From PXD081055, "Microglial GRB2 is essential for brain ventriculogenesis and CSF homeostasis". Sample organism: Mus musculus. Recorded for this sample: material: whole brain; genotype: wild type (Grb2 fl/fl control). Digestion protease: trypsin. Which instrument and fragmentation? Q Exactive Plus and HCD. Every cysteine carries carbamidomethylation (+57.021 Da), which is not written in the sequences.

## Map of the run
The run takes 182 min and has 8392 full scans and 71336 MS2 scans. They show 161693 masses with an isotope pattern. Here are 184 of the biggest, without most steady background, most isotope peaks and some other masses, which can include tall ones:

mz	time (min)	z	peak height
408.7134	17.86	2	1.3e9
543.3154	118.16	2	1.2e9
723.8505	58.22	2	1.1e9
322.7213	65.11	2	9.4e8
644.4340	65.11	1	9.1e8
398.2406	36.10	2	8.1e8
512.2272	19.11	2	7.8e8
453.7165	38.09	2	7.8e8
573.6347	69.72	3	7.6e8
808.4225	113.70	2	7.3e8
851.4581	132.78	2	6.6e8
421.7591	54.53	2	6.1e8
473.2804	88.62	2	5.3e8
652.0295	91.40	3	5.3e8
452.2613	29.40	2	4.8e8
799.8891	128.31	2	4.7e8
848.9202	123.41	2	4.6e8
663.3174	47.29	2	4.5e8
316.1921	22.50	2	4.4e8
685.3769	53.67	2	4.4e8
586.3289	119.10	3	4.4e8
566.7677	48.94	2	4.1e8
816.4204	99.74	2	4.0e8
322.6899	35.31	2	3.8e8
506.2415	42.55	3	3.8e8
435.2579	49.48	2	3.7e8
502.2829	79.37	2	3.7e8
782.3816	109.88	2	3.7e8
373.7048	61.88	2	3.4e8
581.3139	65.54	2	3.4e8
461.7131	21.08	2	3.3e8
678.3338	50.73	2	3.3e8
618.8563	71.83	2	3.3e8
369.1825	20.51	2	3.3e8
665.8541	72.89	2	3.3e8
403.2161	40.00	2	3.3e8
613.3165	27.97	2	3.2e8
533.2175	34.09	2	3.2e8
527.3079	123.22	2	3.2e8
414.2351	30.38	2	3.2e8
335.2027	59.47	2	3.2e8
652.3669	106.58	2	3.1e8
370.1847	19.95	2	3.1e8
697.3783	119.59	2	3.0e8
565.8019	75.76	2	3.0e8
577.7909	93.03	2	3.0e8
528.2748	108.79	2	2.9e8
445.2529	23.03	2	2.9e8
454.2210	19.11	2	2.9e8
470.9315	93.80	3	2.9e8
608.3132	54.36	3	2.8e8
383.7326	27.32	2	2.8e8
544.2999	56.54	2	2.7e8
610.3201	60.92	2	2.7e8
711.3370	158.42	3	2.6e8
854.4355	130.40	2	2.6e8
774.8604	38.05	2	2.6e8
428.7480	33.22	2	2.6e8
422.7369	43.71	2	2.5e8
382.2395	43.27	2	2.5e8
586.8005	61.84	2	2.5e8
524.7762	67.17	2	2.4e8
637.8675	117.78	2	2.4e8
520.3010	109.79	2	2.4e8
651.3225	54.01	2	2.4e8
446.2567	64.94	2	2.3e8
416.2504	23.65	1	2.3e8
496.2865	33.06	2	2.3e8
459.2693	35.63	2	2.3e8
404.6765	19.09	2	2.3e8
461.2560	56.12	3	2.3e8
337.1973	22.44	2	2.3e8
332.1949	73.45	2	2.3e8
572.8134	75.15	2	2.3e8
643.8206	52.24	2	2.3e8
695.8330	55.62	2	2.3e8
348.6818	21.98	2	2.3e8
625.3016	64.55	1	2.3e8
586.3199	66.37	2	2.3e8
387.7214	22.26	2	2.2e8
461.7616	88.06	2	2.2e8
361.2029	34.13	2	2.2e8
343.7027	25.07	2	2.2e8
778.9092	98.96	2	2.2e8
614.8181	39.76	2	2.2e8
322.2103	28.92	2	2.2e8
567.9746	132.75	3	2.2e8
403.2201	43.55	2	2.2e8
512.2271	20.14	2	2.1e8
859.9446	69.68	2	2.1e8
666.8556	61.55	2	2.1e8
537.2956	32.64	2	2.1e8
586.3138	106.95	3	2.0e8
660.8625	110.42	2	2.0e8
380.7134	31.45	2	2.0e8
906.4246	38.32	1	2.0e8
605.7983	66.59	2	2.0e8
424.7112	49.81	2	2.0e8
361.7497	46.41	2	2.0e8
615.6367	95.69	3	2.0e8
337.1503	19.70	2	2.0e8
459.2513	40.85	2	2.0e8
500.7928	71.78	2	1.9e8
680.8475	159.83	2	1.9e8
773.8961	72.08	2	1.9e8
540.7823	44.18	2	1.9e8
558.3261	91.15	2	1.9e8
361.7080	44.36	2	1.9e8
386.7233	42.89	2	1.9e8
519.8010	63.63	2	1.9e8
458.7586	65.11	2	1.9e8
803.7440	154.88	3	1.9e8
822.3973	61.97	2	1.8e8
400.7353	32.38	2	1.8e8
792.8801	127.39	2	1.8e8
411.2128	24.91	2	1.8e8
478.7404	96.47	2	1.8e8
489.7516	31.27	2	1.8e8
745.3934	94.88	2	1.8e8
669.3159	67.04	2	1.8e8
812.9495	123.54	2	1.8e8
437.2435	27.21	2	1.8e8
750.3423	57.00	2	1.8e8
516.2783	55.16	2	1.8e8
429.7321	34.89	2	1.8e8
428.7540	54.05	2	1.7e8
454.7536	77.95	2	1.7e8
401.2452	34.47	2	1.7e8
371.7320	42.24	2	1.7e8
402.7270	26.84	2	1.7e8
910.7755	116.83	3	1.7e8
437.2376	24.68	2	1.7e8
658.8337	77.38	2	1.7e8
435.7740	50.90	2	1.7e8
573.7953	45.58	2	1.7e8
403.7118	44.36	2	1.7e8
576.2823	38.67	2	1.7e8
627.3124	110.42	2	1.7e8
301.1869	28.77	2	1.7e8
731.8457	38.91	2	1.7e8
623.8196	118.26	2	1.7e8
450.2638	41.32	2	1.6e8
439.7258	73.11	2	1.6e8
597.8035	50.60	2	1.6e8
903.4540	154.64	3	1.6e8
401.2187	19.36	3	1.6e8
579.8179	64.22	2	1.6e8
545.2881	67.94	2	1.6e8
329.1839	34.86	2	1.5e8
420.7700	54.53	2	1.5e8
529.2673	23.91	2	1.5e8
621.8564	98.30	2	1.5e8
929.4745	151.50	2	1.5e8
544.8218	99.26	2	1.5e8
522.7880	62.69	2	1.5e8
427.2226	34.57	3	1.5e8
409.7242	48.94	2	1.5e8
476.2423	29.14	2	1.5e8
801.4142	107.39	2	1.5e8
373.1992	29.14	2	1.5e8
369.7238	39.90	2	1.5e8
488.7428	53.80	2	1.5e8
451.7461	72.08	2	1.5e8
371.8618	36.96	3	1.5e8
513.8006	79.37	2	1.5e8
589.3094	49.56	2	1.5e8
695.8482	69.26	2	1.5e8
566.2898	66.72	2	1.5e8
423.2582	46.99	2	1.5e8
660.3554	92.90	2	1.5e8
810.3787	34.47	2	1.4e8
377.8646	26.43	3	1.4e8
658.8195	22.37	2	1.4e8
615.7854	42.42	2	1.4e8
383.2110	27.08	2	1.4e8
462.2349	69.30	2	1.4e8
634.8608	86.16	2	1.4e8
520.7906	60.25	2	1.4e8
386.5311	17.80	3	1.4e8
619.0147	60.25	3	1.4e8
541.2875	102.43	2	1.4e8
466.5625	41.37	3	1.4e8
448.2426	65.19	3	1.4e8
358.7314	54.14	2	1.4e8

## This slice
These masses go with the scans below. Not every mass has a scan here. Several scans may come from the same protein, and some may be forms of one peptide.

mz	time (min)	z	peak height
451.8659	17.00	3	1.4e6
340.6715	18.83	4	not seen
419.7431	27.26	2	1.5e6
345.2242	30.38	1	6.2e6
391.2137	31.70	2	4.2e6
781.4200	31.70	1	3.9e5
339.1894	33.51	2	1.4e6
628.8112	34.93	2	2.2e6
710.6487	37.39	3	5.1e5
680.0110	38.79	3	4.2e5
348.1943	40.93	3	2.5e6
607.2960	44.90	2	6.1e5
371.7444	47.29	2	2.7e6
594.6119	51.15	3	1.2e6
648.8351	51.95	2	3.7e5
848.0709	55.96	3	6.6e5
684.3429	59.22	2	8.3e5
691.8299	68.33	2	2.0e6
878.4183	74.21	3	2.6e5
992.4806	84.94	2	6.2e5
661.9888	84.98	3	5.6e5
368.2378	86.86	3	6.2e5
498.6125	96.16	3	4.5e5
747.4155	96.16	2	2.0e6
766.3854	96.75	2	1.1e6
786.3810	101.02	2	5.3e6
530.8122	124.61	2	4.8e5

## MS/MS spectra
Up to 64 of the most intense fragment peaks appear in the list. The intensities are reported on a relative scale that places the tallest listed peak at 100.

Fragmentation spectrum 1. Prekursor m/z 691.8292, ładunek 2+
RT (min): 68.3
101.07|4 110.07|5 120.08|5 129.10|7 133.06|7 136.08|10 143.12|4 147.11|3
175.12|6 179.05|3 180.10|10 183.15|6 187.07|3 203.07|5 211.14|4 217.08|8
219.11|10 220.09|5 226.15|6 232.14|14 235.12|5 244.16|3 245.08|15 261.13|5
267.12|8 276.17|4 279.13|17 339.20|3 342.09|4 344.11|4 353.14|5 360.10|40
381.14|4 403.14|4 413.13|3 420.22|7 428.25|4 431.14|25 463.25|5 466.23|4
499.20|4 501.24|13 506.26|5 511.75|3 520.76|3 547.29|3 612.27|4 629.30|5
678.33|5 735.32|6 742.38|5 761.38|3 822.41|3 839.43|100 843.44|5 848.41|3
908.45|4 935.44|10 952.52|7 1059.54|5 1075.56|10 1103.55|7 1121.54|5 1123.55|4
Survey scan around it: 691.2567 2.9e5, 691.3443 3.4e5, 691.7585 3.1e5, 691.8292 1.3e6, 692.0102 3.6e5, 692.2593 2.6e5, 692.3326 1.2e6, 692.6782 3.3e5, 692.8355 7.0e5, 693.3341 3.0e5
Match: DEDALPLQGPDGR (confidence 99%)
From: Receptor expression-enhancing protein 2 (Reep2, Q8VCD6)
Peak annotations: y8 at 839.43 | b3 at 360.10 | b4 at 431.14 | b2 at 245.08 | y2 at 232.14 | y5 at 501.24 | a2 at 217.08 | y9 at 952.52 | y8²⁺ at 420.22 | y1 at 175.12 | int. LP-CO at 183.15 | y6 at 629.30 | y7 at 742.38 | b3-H2O at 342.09 | a4 at 403.14 | Q immonium at 101.07 | y6-NH3 at 612.27 | int. LP at 211.14 | b4-H2O at 413.13 | int. PLQ at 339.20 | y8-NH3 at 822.41 | int. DA at 187.07

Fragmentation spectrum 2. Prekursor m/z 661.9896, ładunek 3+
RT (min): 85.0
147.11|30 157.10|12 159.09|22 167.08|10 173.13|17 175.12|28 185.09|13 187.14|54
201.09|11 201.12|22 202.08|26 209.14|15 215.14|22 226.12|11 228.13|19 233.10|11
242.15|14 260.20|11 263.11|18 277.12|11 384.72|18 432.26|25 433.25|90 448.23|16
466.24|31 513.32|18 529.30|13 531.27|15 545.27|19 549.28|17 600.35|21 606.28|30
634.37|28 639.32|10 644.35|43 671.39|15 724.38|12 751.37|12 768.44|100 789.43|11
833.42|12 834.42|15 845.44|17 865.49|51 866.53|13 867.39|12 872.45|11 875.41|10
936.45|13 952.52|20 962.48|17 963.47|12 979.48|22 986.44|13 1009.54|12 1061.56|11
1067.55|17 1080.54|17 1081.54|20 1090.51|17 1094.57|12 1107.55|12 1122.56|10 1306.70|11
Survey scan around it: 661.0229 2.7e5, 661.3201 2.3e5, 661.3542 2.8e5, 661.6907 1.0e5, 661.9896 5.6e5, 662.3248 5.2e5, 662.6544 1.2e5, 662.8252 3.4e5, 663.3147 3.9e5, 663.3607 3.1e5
Match: NSAGGTSVGWDSPPASPLQR (confidence 90%)
From: Alpha-1-syntrophin (Snta1, Q61234)
Peak annotations: y7 at 768.44 | y8²⁺ at 433.25 | y8 at 865.49 | y1 at 175.12 | b2 at 202.08 | W immonium at 159.09 | y5 at 600.35 | y9 at 952.52 | y7²⁺ at 384.72 | y4 at 513.32 | y10 at 1067.55 | y6 at 671.39

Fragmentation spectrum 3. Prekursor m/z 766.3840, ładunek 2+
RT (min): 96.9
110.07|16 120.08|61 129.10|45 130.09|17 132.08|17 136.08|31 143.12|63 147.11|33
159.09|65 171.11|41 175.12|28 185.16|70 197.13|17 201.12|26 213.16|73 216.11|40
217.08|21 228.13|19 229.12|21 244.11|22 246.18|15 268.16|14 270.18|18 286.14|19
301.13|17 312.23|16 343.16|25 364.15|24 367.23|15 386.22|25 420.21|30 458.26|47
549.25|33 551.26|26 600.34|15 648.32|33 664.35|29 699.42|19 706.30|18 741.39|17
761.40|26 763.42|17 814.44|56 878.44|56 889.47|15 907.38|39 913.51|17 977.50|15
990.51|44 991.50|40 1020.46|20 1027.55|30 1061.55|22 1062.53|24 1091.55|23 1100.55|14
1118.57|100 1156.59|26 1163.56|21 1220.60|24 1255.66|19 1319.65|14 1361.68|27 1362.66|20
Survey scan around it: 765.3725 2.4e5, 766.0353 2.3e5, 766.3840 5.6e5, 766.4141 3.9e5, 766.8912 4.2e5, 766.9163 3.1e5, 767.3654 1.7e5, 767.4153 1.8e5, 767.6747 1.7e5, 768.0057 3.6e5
Match: AVGWGATQLVESADK (confidence 90%)
From: Huntingtin-interacting protein 1-related protein (Hip1r, Q9JKY5)
Peak annotations: y11 at 1118.57 | W immonium at 159.09 | a2 at 143.12 | y1-H2O at 129.10 | y9 at 990.51 | b2 at 171.11 | y6 at 648.32 | y5 at 549.25 | y1 at 147.11 | y4 at 420.21 | y13 at 1361.68 | y7 at 761.40 | y10 at 1061.55 | b3 at 228.13 | y1-NH3 at 130.09 | y11-H2O at 1100.55

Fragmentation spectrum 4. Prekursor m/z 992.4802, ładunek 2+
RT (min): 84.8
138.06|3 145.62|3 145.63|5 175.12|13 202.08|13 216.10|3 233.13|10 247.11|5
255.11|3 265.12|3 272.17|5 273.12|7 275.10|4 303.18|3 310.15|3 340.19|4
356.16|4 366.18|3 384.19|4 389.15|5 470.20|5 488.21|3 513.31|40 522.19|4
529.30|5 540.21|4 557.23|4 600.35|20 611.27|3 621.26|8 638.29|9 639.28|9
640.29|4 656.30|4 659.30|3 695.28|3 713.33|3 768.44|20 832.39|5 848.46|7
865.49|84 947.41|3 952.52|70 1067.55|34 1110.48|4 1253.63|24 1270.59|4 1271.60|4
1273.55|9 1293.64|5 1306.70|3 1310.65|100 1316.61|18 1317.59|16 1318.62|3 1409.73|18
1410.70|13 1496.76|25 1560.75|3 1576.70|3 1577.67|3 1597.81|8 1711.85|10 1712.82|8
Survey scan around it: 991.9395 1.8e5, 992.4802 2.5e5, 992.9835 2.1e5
The same neutral mass as scan 2, at another charge and at about the same time. Recurring here: scan 2's b2, y1, y4, y5, y7, y8, y9 and y10.
Match: NSAGGTSVGWDSPPASPLQR (confidence 99%)
From: Alpha-1-syntrophin (Snta1, Q61234)
Peak annotations: y12 at 1310.65 | y8 at 865.49 | y9 at 952.52 | y4 at 513.31 | y10 at 1067.55 | y14 at 1496.76 | y11 at 1253.63 | y7 at 768.44 | y5 at 600.35 | y13 at 1409.73 | b2 at 202.08 | y1 at 175.12 | y17 at 1711.85 | y15 at 1597.81 | y8-NH3 at 848.46 | b3 at 273.12 | int. WDS at 389.15 | b6-H2O at 470.20 | b7-H2O at 557.23 | b8-H2O at 656.30 | int. SAG at 216.10 | b6 at 488.21 | b3-H2O at 255.11 | y2 at 303.18

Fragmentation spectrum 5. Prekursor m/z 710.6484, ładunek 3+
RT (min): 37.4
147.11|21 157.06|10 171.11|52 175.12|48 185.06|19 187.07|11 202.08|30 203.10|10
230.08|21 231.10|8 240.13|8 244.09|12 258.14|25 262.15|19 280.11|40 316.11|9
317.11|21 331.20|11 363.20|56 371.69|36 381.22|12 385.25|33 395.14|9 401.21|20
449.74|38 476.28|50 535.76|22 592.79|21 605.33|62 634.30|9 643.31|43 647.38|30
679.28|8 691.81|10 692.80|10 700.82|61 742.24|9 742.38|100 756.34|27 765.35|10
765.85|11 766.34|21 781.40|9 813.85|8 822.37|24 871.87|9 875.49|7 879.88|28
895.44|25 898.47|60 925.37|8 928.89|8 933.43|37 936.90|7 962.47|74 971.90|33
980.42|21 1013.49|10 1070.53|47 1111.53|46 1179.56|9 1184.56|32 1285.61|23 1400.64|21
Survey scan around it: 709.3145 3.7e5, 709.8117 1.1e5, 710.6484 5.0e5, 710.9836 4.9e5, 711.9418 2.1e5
Match: AVSNDNEDTNGDGVHEITSR (confidence 99%)
From: Jouberin (Ahi1, Q8K3E5)
Peak annotations: y6 at 742.38 | y5 at 605.33 | y13²⁺ at 700.82 | y8 at 898.47 | y3 at 363.20 | b2 at 171.11 | y4 at 476.28 | y1 at 175.12 | y10 at 1070.53 | y12²⁺ at 643.31 | y8²⁺ at 449.74 | y6²⁺ at 371.69 | y18-NH3²⁺ at 971.90 | y11 at 1184.56 | int. SN at 202.08 | y16²⁺ at 879.88 | y14-H2O²⁺ at 756.34 | b3 at 258.14 | y15²⁺ at 822.37 | y12 at 1285.61 | y10²⁺ at 535.76 | y11²⁺ at 592.79 | int. SND at 317.11 | y13 at 1400.64 | y18²⁺ at 980.42 | int. ND at 230.08 | y2 at 262.15 | int. NE at 244.09 | y14²⁺ M+1 at 765.85 | y14²⁺ at 765.35 | y9 at 1013.49 | y13-H2O²⁺ at 691.81 | y12-H2O²⁺ at 634.30 | b3-H2O at 240.13 | y15-NH3²⁺ at 813.85 | y17²⁺ at 936.90

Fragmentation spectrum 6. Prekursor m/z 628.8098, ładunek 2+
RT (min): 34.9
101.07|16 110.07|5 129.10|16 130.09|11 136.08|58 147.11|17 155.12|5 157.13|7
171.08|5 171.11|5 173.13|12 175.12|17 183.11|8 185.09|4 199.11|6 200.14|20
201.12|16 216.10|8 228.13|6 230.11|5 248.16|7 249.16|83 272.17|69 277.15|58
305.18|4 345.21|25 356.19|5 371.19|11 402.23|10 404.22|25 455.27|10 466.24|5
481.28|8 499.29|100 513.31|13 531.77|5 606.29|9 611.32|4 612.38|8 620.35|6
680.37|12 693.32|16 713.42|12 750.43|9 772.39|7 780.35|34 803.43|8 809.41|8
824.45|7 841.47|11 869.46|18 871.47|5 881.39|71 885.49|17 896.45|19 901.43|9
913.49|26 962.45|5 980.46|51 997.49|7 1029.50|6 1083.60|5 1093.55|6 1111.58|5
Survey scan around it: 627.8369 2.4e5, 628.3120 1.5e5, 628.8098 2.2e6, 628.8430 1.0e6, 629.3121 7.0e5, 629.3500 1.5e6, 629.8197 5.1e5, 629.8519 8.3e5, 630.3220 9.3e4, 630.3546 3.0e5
Match: YLVTSSSDGTAR (confidence 99%)
From: Jouberin (Ahi1, Q8K3E5)
Peak annotations: a2 at 249.16 | y9 at 881.39 | b2 at 277.15 | Y immonium at 136.08 | y10 at 980.46 | y8 at 780.35 | y4 at 404.22 | y1 at 175.12 | y7 at 693.32 | y6 at 606.29 | y11 at 1093.55 | int. GTA at 230.11 | y10-H2O at 962.45

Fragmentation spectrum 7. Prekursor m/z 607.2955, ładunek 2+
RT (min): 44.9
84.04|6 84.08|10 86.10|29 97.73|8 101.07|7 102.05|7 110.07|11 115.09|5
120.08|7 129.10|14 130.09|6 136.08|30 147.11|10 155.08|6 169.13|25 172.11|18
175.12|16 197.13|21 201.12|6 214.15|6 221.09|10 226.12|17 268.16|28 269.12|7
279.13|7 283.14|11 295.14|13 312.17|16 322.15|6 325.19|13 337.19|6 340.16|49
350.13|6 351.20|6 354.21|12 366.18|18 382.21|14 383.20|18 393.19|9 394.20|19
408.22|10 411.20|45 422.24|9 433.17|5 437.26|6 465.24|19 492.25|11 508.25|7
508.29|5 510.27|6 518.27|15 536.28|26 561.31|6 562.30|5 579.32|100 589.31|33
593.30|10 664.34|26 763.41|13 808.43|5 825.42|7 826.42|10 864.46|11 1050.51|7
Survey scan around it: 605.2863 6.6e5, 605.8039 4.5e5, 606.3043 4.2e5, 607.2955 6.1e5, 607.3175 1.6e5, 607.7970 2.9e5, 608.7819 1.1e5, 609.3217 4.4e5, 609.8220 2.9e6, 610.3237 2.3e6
Match: YGETVATGPYR (confidence 99%)
From: Constitutive coactivator of PPAR-gamma-like protein 1 (FAM120A, Q6A0A9)
Peak annotations: Y immonium at 136.08 | y6 at 664.34 | y1 at 175.12 | y7²⁺ at 382.21 | y7 at 763.41 | y8 at 864.46 | y4 at 492.25 | y5 at 593.30 | b2 at 221.09 | E immonium at 102.05 | y10 at 1050.51 | E-H2O immonium at 84.04 | b3 at 350.13 | b4-H2O at 433.17

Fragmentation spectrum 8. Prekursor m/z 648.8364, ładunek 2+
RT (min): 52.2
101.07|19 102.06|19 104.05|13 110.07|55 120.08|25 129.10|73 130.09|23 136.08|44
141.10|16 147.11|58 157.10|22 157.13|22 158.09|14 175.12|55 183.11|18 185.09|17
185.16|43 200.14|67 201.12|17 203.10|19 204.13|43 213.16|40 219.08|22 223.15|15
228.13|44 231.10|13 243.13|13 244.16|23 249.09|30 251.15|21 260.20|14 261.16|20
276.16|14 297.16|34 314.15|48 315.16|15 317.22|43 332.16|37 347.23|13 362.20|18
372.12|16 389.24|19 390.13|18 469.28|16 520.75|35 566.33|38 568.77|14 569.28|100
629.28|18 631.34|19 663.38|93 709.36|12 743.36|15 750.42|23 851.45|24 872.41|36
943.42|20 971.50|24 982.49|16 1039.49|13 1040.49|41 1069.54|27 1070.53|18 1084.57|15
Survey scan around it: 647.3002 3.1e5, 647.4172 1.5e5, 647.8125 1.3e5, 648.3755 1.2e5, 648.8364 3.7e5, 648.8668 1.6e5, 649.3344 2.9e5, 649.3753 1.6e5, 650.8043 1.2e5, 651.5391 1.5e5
Match: NLSMTSPPPGPAK (confidence 99%)
From: Jouberin (Ahi1, Q8K3E5)
Peak annotations: y7 at 663.38 | y1-H2O at 129.10 | a2 at 200.14 | y1 at 147.11 | int. LSM-H2O at 314.15 | b2 at 228.13 | y6 at 566.33 | int. LSM at 332.16 | b3-H2O at 297.16 | y11 at 1069.54 | y9 at 851.45 | y8 at 750.42 | y1-NH3 at 130.09 | y2-NH3 at 201.12 | y5 at 469.28 | y10 at 982.49 | b3 at 315.16 | M immonium at 104.05

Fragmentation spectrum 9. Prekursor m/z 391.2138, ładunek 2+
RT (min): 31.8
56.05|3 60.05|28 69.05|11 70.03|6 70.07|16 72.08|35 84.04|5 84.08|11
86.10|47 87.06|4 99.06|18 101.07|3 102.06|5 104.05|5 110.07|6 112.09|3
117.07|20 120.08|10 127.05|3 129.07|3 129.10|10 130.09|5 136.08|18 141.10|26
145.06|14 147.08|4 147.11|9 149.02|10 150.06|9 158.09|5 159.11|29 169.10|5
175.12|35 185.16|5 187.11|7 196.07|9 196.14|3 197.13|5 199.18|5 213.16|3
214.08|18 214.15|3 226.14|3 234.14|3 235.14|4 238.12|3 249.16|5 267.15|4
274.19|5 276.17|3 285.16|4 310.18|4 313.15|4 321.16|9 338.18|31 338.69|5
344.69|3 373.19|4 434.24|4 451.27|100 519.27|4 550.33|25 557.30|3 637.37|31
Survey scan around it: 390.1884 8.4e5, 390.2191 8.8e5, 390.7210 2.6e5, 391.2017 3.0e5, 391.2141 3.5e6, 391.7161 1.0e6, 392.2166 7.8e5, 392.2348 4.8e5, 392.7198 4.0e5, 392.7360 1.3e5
Match: GSSVLYR (confidence 99%)
From: Receptor expression-enhancing protein 2 (Reep2, Q8VCD6)
Peak annotations: y3 at 451.27 | L/I immonium at 86.10 | y1 at 175.12 | V immonium at 72.08 | y5 at 637.37 | y2 at 338.18 | int. SV-CO at 159.11 | S immonium at 60.05 | y4 at 550.33 | a2 at 117.07 | Y immonium at 136.08 | b3-H2O at 214.08 | b2 at 145.06 | y2-NH3 at 321.16 | int. SV at 187.11 | int. SV-H2O at 169.10 | y1-NH3 at 158.09 | int. VL-CO at 185.16 | y5-H2O²⁺ at 310.18 | y3-NH3 at 434.24 | b4-H2O at 313.15 | b2-H2O at 127.05 | int. VL at 213.16 | R-NH3 immonium at 112.09

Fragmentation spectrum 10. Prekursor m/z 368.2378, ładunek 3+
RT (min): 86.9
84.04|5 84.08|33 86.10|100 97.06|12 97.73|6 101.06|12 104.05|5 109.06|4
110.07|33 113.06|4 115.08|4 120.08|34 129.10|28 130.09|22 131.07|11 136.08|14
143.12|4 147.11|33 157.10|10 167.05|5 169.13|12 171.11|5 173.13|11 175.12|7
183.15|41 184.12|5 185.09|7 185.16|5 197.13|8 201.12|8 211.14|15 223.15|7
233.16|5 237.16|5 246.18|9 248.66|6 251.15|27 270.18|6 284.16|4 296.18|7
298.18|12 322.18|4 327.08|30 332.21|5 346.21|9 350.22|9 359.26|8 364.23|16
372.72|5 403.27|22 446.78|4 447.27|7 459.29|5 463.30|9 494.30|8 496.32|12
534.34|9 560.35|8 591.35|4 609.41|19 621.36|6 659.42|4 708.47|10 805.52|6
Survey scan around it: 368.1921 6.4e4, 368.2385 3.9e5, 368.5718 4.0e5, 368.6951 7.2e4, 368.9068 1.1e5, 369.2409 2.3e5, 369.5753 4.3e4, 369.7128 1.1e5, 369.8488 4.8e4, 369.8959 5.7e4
Match: PLSPVLHLVK (confidence 99%)
From: SEC24 homolog B, COPII coat complex component (Sec24b, Q80ZX0)
Peak annotations: L/I immonium at 86.10 | a2 at 183.15 | K-NH3 immonium at 84.08 | y1 at 147.11 | H immonium at 110.07 | y1-H2O at 129.10 | int. LH at 251.15 | y7²⁺ at 403.27 | y1-NH3 at 130.09 | y5 at 609.41 | int. LHL at 364.23 | b2 at 211.14 | int. PV-CO at 169.13 | y4 at 496.32 | b3 at 298.18 | int. LS-CO at 173.13 | int. SP-CO at 157.10 | y6 at 708.47 | int. VLHL at 463.30 | int. VLH at 350.22 | y2 at 246.18 | y3 at 359.26 | int. PV at 197.13 | b5 at 494.30 | int. PVLHL at 560.35 | int. LS at 201.12 | int. SP at 185.09 | int. LH-CO at 223.15 | y7 at 805.52 | a3 at 270.18 | y4²⁺ at 248.66 | b7²⁺ at 372.72 | y8²⁺ at 446.78 | int. SPV at 284.16 | int. PVLHLV at 659.42

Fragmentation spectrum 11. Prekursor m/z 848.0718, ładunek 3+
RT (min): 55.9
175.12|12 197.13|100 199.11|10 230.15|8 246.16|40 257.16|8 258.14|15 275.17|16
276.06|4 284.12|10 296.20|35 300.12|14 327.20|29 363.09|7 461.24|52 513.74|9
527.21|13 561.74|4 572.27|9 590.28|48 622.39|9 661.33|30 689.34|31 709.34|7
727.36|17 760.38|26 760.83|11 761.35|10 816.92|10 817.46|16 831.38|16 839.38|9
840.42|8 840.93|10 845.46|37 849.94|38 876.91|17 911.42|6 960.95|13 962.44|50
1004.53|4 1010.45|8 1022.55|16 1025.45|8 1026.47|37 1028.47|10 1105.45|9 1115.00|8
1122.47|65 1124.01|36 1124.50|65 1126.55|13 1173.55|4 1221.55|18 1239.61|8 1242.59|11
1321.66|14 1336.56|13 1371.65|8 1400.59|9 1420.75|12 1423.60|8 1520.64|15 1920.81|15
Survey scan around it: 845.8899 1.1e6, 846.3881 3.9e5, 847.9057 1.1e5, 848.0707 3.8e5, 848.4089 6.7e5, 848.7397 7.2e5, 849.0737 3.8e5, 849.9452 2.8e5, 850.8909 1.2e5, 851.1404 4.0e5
Match: VPVPTKPESSPSDVCDSAVEGEQK (confidence 99%)
From: Jouberin (Ahi1, Q8K3E5)
Peak annotations: b2 at 197.13 | y10 at 1122.47 | y21²⁺ M+1 at 1124.50 | y4 at 461.24 | y9 at 962.44 | y5 at 590.28 | y21²⁺ at 1124.01 | b3 at 296.20 | y6 at 689.34 | b13²⁺ at 661.33 | int. PTK at 327.20 | y7 at 760.38 | y11 at 1221.55 | b10 at 1022.55 | y2 at 275.17 | y14 at 1520.64 | y2-NH3 at 258.14 | y18 at 1920.81 | b13 at 1321.66 | int. PSD at 300.12 | y12 at 1336.56 | y14²⁺ at 760.83 | int. PT at 199.11 | y10-NH3 at 1105.45 | b6 at 622.39 | y5-H2O at 572.27 | y13 at 1423.60 | y21-H2O²⁺ at 1115.00 | y2-H2O at 257.16 | int. TK at 230.15 | int. CDS at 363.09 | int. CD at 276.06 | y10²⁺ at 561.74 | y22²⁺ at 1173.55 | b10-H2O at 1004.53

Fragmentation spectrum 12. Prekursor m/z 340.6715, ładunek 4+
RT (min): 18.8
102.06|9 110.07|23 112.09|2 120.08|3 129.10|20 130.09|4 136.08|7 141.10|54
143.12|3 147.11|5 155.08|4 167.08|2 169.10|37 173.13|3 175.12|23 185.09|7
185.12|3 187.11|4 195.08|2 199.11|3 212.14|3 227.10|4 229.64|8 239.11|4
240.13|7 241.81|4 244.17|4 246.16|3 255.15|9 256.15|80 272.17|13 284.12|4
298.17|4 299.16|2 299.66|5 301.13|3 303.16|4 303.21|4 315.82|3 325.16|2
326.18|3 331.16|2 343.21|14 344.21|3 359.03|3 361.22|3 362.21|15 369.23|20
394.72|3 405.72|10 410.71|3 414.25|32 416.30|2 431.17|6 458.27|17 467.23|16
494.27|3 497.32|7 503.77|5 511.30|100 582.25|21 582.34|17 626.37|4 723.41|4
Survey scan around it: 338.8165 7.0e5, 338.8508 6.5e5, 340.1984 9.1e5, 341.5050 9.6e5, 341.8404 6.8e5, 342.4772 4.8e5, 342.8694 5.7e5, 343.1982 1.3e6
Match: DTHPGEPEKPPR (confidence 99%)
From: Myelin expression factor 2 (Myef2, Q8C854)
Peak annotations: H immonium at 110.07 | y1 at 175.12 | y3 at 369.23 | y6²⁺ at 362.21 | y2 at 272.17 | E immonium at 102.06 | y2-NH3 at 255.15 | y4 at 497.32 | y9²⁺ at 503.77 | y6 at 723.41 | y5 at 626.37 | y6³⁺ at 241.81 | y3²⁺ at 185.12 | R-NH3 immonium at 112.09

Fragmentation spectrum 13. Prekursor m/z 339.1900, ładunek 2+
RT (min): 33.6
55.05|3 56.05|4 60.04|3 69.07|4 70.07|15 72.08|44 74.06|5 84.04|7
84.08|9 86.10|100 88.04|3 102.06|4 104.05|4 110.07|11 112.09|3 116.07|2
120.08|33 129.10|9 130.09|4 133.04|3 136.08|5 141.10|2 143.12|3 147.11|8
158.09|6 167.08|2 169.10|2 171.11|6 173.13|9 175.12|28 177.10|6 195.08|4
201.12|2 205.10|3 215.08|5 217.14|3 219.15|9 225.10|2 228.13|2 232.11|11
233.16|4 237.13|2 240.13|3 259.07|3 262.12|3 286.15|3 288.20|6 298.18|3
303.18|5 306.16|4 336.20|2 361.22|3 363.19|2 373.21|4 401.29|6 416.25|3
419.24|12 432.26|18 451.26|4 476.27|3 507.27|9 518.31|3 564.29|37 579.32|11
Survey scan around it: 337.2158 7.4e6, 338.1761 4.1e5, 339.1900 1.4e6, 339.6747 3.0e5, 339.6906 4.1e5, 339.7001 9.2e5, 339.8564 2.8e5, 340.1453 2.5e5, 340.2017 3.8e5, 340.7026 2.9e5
Match: IGGFAGR (confidence 90%)
From: Myelin expression factor 2 (Myef2, Q8C854)
Peak annotations: L/I immonium at 86.10 | y6 at 564.29 | F immonium at 120.08 | y1 at 175.12 | y5 at 507.27 | int. GF-CO at 177.10 | b2 at 171.11 | y1-NH3 at 158.09 | y3 at 303.18 | a2 at 143.12 | y3-NH3 at 286.15 | int. GF at 205.10 | R-NH3 immonium at 112.09 | int. GGF at 262.12 | b3 at 228.13

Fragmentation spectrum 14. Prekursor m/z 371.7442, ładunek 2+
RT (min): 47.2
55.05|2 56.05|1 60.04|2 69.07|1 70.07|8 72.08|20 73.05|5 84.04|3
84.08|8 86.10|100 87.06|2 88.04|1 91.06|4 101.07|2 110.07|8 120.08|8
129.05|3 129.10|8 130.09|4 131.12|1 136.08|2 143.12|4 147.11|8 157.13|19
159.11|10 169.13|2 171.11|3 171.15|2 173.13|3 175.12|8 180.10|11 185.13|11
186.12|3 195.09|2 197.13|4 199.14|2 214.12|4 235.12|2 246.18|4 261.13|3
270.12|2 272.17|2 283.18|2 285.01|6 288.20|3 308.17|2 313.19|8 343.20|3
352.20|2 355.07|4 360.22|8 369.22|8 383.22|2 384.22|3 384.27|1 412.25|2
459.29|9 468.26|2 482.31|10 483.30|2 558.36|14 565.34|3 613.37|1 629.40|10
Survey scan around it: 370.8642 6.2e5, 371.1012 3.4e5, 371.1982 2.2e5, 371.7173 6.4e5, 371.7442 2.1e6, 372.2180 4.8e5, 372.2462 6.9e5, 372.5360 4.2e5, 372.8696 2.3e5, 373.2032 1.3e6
Match: LAVVNVK (confidence 99%)
From: Exocyst complex component 8 (Exoc8, Q6PGF7)
Peak annotations: L/I immonium at 86.10 | V immonium at 72.08 | a2 at 157.13 | y5 at 558.36 | b2 at 185.13 | y4 at 459.29 | y1-H2O at 129.10 | K-NH3 immonium at 84.08 | y3 at 360.22 | int. VVN at 313.19 | y1 at 147.11 | y1-NH3 at 130.09 | int. VN at 214.12 | int. AV-CO at 143.12 | y2 at 246.18 | int. AV at 171.11 | y3-NH3 at 343.20 | int. VN-CO at 186.12 | N immonium at 87.06 | int. VV at 199.14 | int. VVNV at 412.25 | int. VV-CO at 171.15

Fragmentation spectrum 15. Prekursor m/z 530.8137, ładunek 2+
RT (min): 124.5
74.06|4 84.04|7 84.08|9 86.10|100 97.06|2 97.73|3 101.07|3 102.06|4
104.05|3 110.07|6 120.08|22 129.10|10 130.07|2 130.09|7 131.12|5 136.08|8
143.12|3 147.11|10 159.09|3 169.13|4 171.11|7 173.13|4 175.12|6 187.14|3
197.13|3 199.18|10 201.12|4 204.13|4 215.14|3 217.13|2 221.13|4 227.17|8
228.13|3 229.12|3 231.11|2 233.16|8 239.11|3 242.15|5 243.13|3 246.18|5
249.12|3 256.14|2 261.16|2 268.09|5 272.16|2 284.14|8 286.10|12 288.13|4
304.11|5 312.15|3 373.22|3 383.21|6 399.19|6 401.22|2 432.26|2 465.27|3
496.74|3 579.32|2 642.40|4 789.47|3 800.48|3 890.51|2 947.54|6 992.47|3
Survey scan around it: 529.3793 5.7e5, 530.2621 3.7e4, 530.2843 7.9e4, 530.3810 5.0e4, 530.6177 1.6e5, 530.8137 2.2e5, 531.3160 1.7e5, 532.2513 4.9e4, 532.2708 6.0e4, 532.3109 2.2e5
Match: IGTFIPWVK (confidence 99%)
From: Alpha-1-syntrophin (Snta1, Q61234)
Peak annotations: L/I immonium at 86.10 | F immonium at 120.08 | y1-H2O at 129.10 | y1 at 147.11 | K-NH3 immonium at 84.08 | int. FI-CO at 233.16 | int. PW at 284.14 | y1-NH3 at 130.09 | b2 at 171.11 | y8 at 947.54 | int. PWV at 383.21 | y2 at 246.18 | T immonium at 74.06 | y5 at 642.40 | int. TF-CO at 221.13 | y8-H2O²⁺ at 465.27 | W immonium at 159.09 | int. TF at 249.12 | a2 at 143.12 | y6 at 789.47 | int. PW-CO at 256.14 | int. FI at 261.16 | int. TF-H2O at 231.11 | y3 at 432.26 | b4-H2O at 401.22 | y7 at 890.51 | b3 at 272.16

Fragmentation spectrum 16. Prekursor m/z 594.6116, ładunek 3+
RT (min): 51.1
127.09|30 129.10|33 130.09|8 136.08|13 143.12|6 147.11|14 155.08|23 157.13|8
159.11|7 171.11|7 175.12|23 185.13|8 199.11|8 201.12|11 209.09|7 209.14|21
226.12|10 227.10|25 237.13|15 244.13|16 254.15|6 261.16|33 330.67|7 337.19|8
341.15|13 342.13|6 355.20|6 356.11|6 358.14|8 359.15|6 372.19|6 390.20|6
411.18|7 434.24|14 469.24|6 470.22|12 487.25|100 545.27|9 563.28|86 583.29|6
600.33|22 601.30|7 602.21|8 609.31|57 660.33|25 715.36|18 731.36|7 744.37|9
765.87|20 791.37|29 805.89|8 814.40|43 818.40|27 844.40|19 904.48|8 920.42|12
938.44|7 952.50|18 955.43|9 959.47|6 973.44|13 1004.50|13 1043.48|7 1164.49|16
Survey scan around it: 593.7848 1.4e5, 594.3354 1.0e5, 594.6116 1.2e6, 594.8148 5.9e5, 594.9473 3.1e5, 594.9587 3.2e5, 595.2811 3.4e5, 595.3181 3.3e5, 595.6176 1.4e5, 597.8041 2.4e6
Match: EPKPEPMEEDLPENK (confidence 99%)
From: Stress-induced-phosphoprotein 1 (Stip1, Q60864)
Peak annotations: y4 at 487.25 | b5-H2O at 563.28 | y2 at 261.16 | y1-H2O at 129.10 | b7-H2O at 791.37 | b2 at 227.10 | b6-H2O at 660.33 | y5 at 600.33 | y7 at 844.40 | y6 at 715.36 | y4²⁺ at 244.13 | b10-H2O at 1164.49 | b4-H2O at 434.24 | y1 at 147.11 | int. PEN at 341.15 | y8 at 973.44 | y4-NH3 at 470.22 | b8-H2O at 920.42 | y8-H2O at 955.43 | a2 at 199.11 | int. PMEED at 602.21 | int. EPM at 358.14 | y1-NH3 at 130.09 | b3-H2O at 337.19 | b2-H2O at 209.09 | b6-H2O²⁺ at 330.67 | y3-H2O at 372.19 | b3 at 355.20 | y3 at 390.20 | y4-H2O at 469.24

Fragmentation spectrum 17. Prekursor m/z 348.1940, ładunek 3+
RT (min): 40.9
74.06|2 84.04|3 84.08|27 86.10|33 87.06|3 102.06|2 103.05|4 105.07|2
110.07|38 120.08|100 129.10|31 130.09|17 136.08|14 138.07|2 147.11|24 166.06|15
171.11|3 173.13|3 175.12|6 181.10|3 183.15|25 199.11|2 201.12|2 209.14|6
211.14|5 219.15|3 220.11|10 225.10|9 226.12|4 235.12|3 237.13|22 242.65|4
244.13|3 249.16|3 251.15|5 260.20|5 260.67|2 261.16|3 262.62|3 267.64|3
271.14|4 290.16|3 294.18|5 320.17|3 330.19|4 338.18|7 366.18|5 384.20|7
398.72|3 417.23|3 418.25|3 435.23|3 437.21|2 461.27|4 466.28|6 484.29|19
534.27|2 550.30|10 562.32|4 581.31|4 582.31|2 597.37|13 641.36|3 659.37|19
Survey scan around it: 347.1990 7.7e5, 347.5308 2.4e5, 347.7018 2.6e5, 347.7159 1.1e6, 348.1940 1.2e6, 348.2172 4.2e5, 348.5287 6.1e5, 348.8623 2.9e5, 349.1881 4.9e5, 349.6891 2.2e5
Match: FVHPTLSNK (confidence 99%)
From: Receptor expression-enhancing protein 2 (Reep2, Q8VCD6)
Peak annotations: F immonium at 120.08 | H immonium at 110.07 | L/I immonium at 86.10 | y1-H2O at 129.10 | K-NH3 immonium at 84.08 | y1 at 147.11 | int. VH at 237.13 | y6 at 659.37 | y1-NH3 at 130.09 | b3 at 384.20 | int. VH-CO at 209.14 | y5 at 562.32 | y4 at 461.27 | y6²⁺ at 330.19 | y2 at 261.16 | a2 at 219.15 | int. HP at 235.12 | int. VHPT at 435.23 | int. LS-CO at 173.13 | y2-NH3 at 244.13 | y6-H2O at 641.36 | int. PT-CO at 171.11 | y7²⁺ at 398.72 | N immonium at 87.06 | int. PT-H2O at 181.10 | b5 at 582.31 | y1²⁺ at 74.06 | int. LS at 201.12 | int. PT at 199.11

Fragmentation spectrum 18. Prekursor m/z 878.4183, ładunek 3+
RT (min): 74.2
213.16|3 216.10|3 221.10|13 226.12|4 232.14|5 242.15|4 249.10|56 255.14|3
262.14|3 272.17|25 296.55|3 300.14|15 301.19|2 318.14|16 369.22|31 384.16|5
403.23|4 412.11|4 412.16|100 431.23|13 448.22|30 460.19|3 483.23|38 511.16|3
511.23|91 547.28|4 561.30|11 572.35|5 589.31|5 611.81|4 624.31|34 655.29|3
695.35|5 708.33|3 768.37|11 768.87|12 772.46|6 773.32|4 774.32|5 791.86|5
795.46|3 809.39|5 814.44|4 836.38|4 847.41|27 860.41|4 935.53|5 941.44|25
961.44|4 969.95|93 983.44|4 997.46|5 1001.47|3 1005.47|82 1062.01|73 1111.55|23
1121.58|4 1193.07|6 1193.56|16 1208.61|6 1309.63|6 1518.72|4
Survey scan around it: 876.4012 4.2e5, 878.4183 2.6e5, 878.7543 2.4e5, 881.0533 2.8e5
Match: [-17.0265]-QHYVLAGGMGTPSEEEPSRPSPAPR (confidence 99%)
From: Huntingtin-interacting protein 1-related protein (Hip1r, Q9JKY5)
Peak annotations: b3 at 412.16 | y19²⁺ at 969.95 | b4 at 511.23 | b19²⁺ at 1005.47 | y21²⁺ at 1062.01 | b2 at 249.10 | a4 at 483.23 | b5 at 624.31 | y16²⁺ at 847.41 | y18²⁺ at 941.44 | y2 at 272.17 | y22²⁺ at 1111.55 | y23²⁺ M+1 at 1193.56 | a2 at 221.10 | y14²⁺ M+1 at 768.87 | y14²⁺ at 768.37 | y23²⁺ at 1193.07 | b8 at 809.39 | b6 at 695.35 | b10 at 997.46 | a3 at 384.16 | y11²⁺ at 611.81 | y10²⁺ at 547.28 | y14-NH3 at 1518.72 | y19-NH3²⁺ at 961.44 | y2-NH3 at 255.14 | int. VL at 213.16

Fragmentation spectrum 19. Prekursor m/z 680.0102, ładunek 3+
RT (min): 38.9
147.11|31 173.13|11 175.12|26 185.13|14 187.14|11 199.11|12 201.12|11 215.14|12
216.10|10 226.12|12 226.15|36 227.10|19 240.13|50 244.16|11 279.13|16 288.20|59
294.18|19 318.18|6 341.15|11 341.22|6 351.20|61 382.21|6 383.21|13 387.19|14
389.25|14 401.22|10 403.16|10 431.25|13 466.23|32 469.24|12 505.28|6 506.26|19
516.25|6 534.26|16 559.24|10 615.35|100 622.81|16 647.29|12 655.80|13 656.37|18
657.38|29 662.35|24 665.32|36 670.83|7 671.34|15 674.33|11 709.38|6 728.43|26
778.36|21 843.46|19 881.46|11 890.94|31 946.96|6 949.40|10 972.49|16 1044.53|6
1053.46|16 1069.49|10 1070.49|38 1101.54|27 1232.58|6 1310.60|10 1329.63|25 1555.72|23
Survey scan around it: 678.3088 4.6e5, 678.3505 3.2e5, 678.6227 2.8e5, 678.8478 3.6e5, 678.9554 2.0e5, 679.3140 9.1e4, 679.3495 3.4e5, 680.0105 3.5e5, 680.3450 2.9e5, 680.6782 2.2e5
Match: KEPKPEPMEEDLPENKK (confidence 99%)
From: Stress-induced-phosphoprotein 1 (Stip1, Q60864)
Peak annotations: y5 at 615.35 | b2-H2O at 240.13 | y11²⁺ at 665.32 | int. PK at 226.15 | y15²⁺ at 890.94 | y1 at 147.11 | y9 at 1101.54 | y6 at 728.43 | y11 at 1329.63 | y13 at 1555.72 | y13²⁺ at 778.36 | int. EP at 227.10 | y7 at 843.46 | y8 at 972.49 | y3 at 389.25 | b11²⁺ at 655.80 | int. EP-CO at 199.11 | b11-NH3²⁺ at 647.29 | b8²⁺ at 469.24 | p-NH3³⁺ at 674.33 | int. PEN at 341.15 | b11 at 1310.60 | y16-NH3²⁺ at 946.96 | y10 at 1232.58 | b6 at 709.38

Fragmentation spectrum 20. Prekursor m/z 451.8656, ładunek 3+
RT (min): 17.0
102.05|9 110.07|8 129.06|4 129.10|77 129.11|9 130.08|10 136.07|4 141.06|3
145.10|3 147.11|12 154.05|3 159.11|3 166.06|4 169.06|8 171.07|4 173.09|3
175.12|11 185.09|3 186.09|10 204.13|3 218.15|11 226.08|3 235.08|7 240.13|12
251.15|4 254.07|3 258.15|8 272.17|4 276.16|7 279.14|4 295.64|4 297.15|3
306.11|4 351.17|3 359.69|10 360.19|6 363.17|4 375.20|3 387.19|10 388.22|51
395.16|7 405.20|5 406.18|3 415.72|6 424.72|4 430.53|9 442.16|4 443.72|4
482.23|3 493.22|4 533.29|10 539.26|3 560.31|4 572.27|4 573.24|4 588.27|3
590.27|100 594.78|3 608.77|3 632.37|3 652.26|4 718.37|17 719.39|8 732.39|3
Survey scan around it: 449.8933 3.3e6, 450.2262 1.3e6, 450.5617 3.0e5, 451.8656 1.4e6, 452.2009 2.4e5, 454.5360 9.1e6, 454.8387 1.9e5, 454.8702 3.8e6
Match: M[+15.9949]ENDESVKEEK (confidence 99%)
From: Myelin expression factor 2 (Myef2, Q8C854)
Peak annotations: y1 at 147.11 | y3-H2O at 387.19 | y1-NH3 at 130.08 | y4 at 533.29 | p-CH4SO³⁺ at 430.53 | E immonium at 102.05 | y2-H2O at 258.15 | y6 at 719.39 | y2 at 276.16 | y7-H2O²⁺ at 415.72 | y6²⁺ at 360.19 | y3 at 405.20 | b4-CH4SO at 442.16 | y7²⁺ at 424.72 | y8²⁺ at 482.23 | y9²⁺ at 539.26 | y10-H2O²⁺ at 594.78 | y5 at 632.37

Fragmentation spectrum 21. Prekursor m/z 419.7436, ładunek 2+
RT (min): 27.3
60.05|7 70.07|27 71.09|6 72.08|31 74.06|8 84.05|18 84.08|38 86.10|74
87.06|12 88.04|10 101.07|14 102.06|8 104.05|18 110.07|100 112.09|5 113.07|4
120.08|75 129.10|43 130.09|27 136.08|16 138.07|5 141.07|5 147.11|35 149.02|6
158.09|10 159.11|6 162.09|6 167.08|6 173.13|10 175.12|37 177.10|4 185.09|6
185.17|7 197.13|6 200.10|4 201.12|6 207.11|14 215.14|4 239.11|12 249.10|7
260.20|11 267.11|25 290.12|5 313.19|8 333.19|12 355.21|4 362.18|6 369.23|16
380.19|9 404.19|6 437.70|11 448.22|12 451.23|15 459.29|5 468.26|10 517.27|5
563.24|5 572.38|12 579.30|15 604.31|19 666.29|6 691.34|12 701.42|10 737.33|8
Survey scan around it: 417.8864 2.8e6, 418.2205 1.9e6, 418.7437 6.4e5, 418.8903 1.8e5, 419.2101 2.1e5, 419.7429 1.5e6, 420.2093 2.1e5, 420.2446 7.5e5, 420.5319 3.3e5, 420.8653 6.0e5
Match: HELAQLK (confidence 99%)
From: Huntingtin-interacting protein 1-related protein (Hip1r, Q9JKY5)
Peak annotations: H immonium at 110.07 | L/I immonium at 86.10 | y1-H2O at 129.10 | K-NH3 immonium at 84.08 | y1 at 147.11 | y1-NH3 at 130.09 | b2 at 267.11 | E-H2O immonium at 84.05 | b4 at 451.23 | Q immonium at 101.07 | a2 at 239.11 | y5 at 572.38 | y2 at 260.20 | y6 at 701.42 | b3 at 380.19 | int. LAQ at 313.19 | E immonium at 102.06 | b2-H2O at 249.10 | b3-H2O at 362.18 | y4 at 459.29
Another precursor seems to contribute: NASIHASMDSAR [z=3] - y1 at 175.12 | y3 at 333.19 | y4 at 448.22 | y6 at 666.29 | y7 at 737.33

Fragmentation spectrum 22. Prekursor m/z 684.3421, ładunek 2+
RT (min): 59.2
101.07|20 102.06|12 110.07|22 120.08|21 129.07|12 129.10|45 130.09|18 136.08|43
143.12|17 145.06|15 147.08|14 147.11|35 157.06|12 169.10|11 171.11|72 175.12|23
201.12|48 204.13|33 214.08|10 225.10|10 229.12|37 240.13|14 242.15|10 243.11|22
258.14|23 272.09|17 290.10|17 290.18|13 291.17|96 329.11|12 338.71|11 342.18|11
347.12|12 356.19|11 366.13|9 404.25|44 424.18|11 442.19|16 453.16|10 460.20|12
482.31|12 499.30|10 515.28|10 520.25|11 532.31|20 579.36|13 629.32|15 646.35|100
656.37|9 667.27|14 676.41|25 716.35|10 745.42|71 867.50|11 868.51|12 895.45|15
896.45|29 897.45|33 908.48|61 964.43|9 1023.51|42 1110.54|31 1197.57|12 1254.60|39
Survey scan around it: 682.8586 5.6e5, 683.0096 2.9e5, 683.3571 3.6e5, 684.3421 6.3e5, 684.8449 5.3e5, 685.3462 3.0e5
Match: ISGSFRVSDM[+15.9949]PR (confidence 20%) or IGSHCYRYRR (confidence 10%)
Another sequence also explains some of the peaks.
From: Uncharacterized protein (Gm9960, Q8C9X9), if the peptide is right
Peak annotations (best match): b2 at 201.12 | y8 at 1023.51 | y11 at 1254.60 | y9 at 1110.54 | y1 at 175.12 | b3 at 258.14 | F immonium at 120.08 | b3-H2O at 240.13

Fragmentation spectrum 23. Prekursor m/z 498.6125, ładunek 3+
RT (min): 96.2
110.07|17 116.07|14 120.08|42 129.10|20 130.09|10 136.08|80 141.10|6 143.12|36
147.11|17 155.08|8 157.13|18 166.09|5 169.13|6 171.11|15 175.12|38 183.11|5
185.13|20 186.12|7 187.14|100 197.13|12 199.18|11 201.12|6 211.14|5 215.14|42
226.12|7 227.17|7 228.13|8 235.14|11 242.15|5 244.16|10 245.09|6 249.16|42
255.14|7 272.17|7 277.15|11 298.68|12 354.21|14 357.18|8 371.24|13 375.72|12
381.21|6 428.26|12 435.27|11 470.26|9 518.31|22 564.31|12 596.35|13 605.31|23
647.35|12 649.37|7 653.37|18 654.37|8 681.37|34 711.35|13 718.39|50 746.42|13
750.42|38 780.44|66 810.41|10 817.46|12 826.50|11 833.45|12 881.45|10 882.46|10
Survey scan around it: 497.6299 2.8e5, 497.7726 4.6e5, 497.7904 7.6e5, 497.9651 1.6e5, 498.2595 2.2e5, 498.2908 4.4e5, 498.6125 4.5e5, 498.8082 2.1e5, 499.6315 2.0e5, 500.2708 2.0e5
Match: GAVQAGFLPGPAGVPR (confidence 99%)
From: Exocyst complex component 8 (Exoc8, Q6PGF7)
Peak annotations: F immonium at 120.08 | y1 at 175.12 | y8 at 750.42 | y7 at 653.37 | y3-NH3 at 354.21 | y6 at 596.35 | y3 at 371.24 | y6²⁺ at 298.68 | y4 at 428.26 | y8²⁺ at 375.72 | b10-NH3 M+1 at 882.46 | b10-NH3 at 881.45 | b3 at 228.13 | y3²⁺ at 186.12 | y2-NH3 at 255.14 | y2 at 272.17 | int. GPA at 226.12

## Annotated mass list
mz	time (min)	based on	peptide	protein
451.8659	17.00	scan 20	M[+15.9949]ENDESVKEEK	Myef2
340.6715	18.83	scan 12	DTHPGEPEKPPR	Myef2
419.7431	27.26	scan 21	HELAQLK	Hip1r
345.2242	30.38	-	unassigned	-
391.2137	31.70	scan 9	GSSVLYR	Reep2
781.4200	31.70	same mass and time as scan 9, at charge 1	GSSVLYR	Reep2
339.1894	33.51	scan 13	IGGFAGR	Myef2
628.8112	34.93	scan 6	YLVTSSSDGTAR	Ahi1
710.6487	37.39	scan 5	AVSNDNEDTNGDGVHEITSR	Ahi1
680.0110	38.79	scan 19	KEPKPEPMEEDLPENKK	Stip1
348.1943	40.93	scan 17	FVHPTLSNK	Reep2
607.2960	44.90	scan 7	YGETVATGPYR	FAM120A
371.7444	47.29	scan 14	LAVVNVK	Exoc8
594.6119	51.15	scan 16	EPKPEPMEEDLPENK	Stip1
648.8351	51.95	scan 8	NLSMTSPPPGPAK	Ahi1
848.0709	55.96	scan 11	VPVPTKPESSPSDVCDSAVEGEQK	Ahi1
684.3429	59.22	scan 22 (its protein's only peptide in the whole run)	ISGSFRVSDM[+15.9949]PR (only a guess)	Uncharacterized protein (Q8C9X9), if the peptide is right (rests on one peptide)
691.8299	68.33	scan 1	DEDALPLQGPDGR	Reep2
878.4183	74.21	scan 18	[-17.0265]-QHYVLAGGMGTPSEEEPSRPSPAPR	Hip1r
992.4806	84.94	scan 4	NSAGGTSVGWDSPPASPLQR	Snta1
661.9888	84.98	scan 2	NSAGGTSVGWDSPPASPLQR	Snta1
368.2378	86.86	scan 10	PLSPVLHLVK	Sec24b
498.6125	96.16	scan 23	GAVQAGFLPGPAGVPR	Exoc8
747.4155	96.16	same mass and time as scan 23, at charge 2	GAVQAGFLPGPAGVPR	Exoc8
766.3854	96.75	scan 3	AVGWGATQLVESADK	Hip1r
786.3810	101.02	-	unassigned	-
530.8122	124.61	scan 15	IGTFIPWVK	Snta1

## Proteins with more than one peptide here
- Scans 1, 9 and 17: 3 peptides of Receptor expression-enhancing protein 2 (Reep2, Q8VCD6). These scans cover residues 83-89, 91-99 and 161-173 of its 254 residues.
- Scans 2, 4 and 15: 2 peptides of Alpha-1-syntrophin (Snta1, Q61234). These scans cover residues 172-191 and 262-270 of its 503 residues.
- Scans 3, 18 and 21: 3 peptides of Huntingtin-interacting protein 1-related protein (Hip1r, Q9JKY5). These scans cover residues 414-420, 878-892 and 1007-1031 of its 1068 residues.
- Scans 5, 6, 8 and 11: 4 peptides of Jouberin (Ahi1, Q8K3E5). These scans cover residues 95-118, 160-179, 518-529 and 851-863 of its 1047 residues.
- Scans 12, 13 and 20: 3 peptides of Myelin expression factor 2 (Myef2, Q8C854). These scans cover residues 26-37, 45-55 and 431-437 of its 591 residues.
- Scans 14 and 23: 2 peptides of Exocyst complex component 8 (Exoc8, Q6PGF7). These scans cover residues 124-139 and 227-233 of its 716 residues.
- Scans 16 and 19: 2 peptides of Stress-induced-phosphoprotein 1 (Stip1, Q60864). These scans cover residues 207-223 of its 543 residues.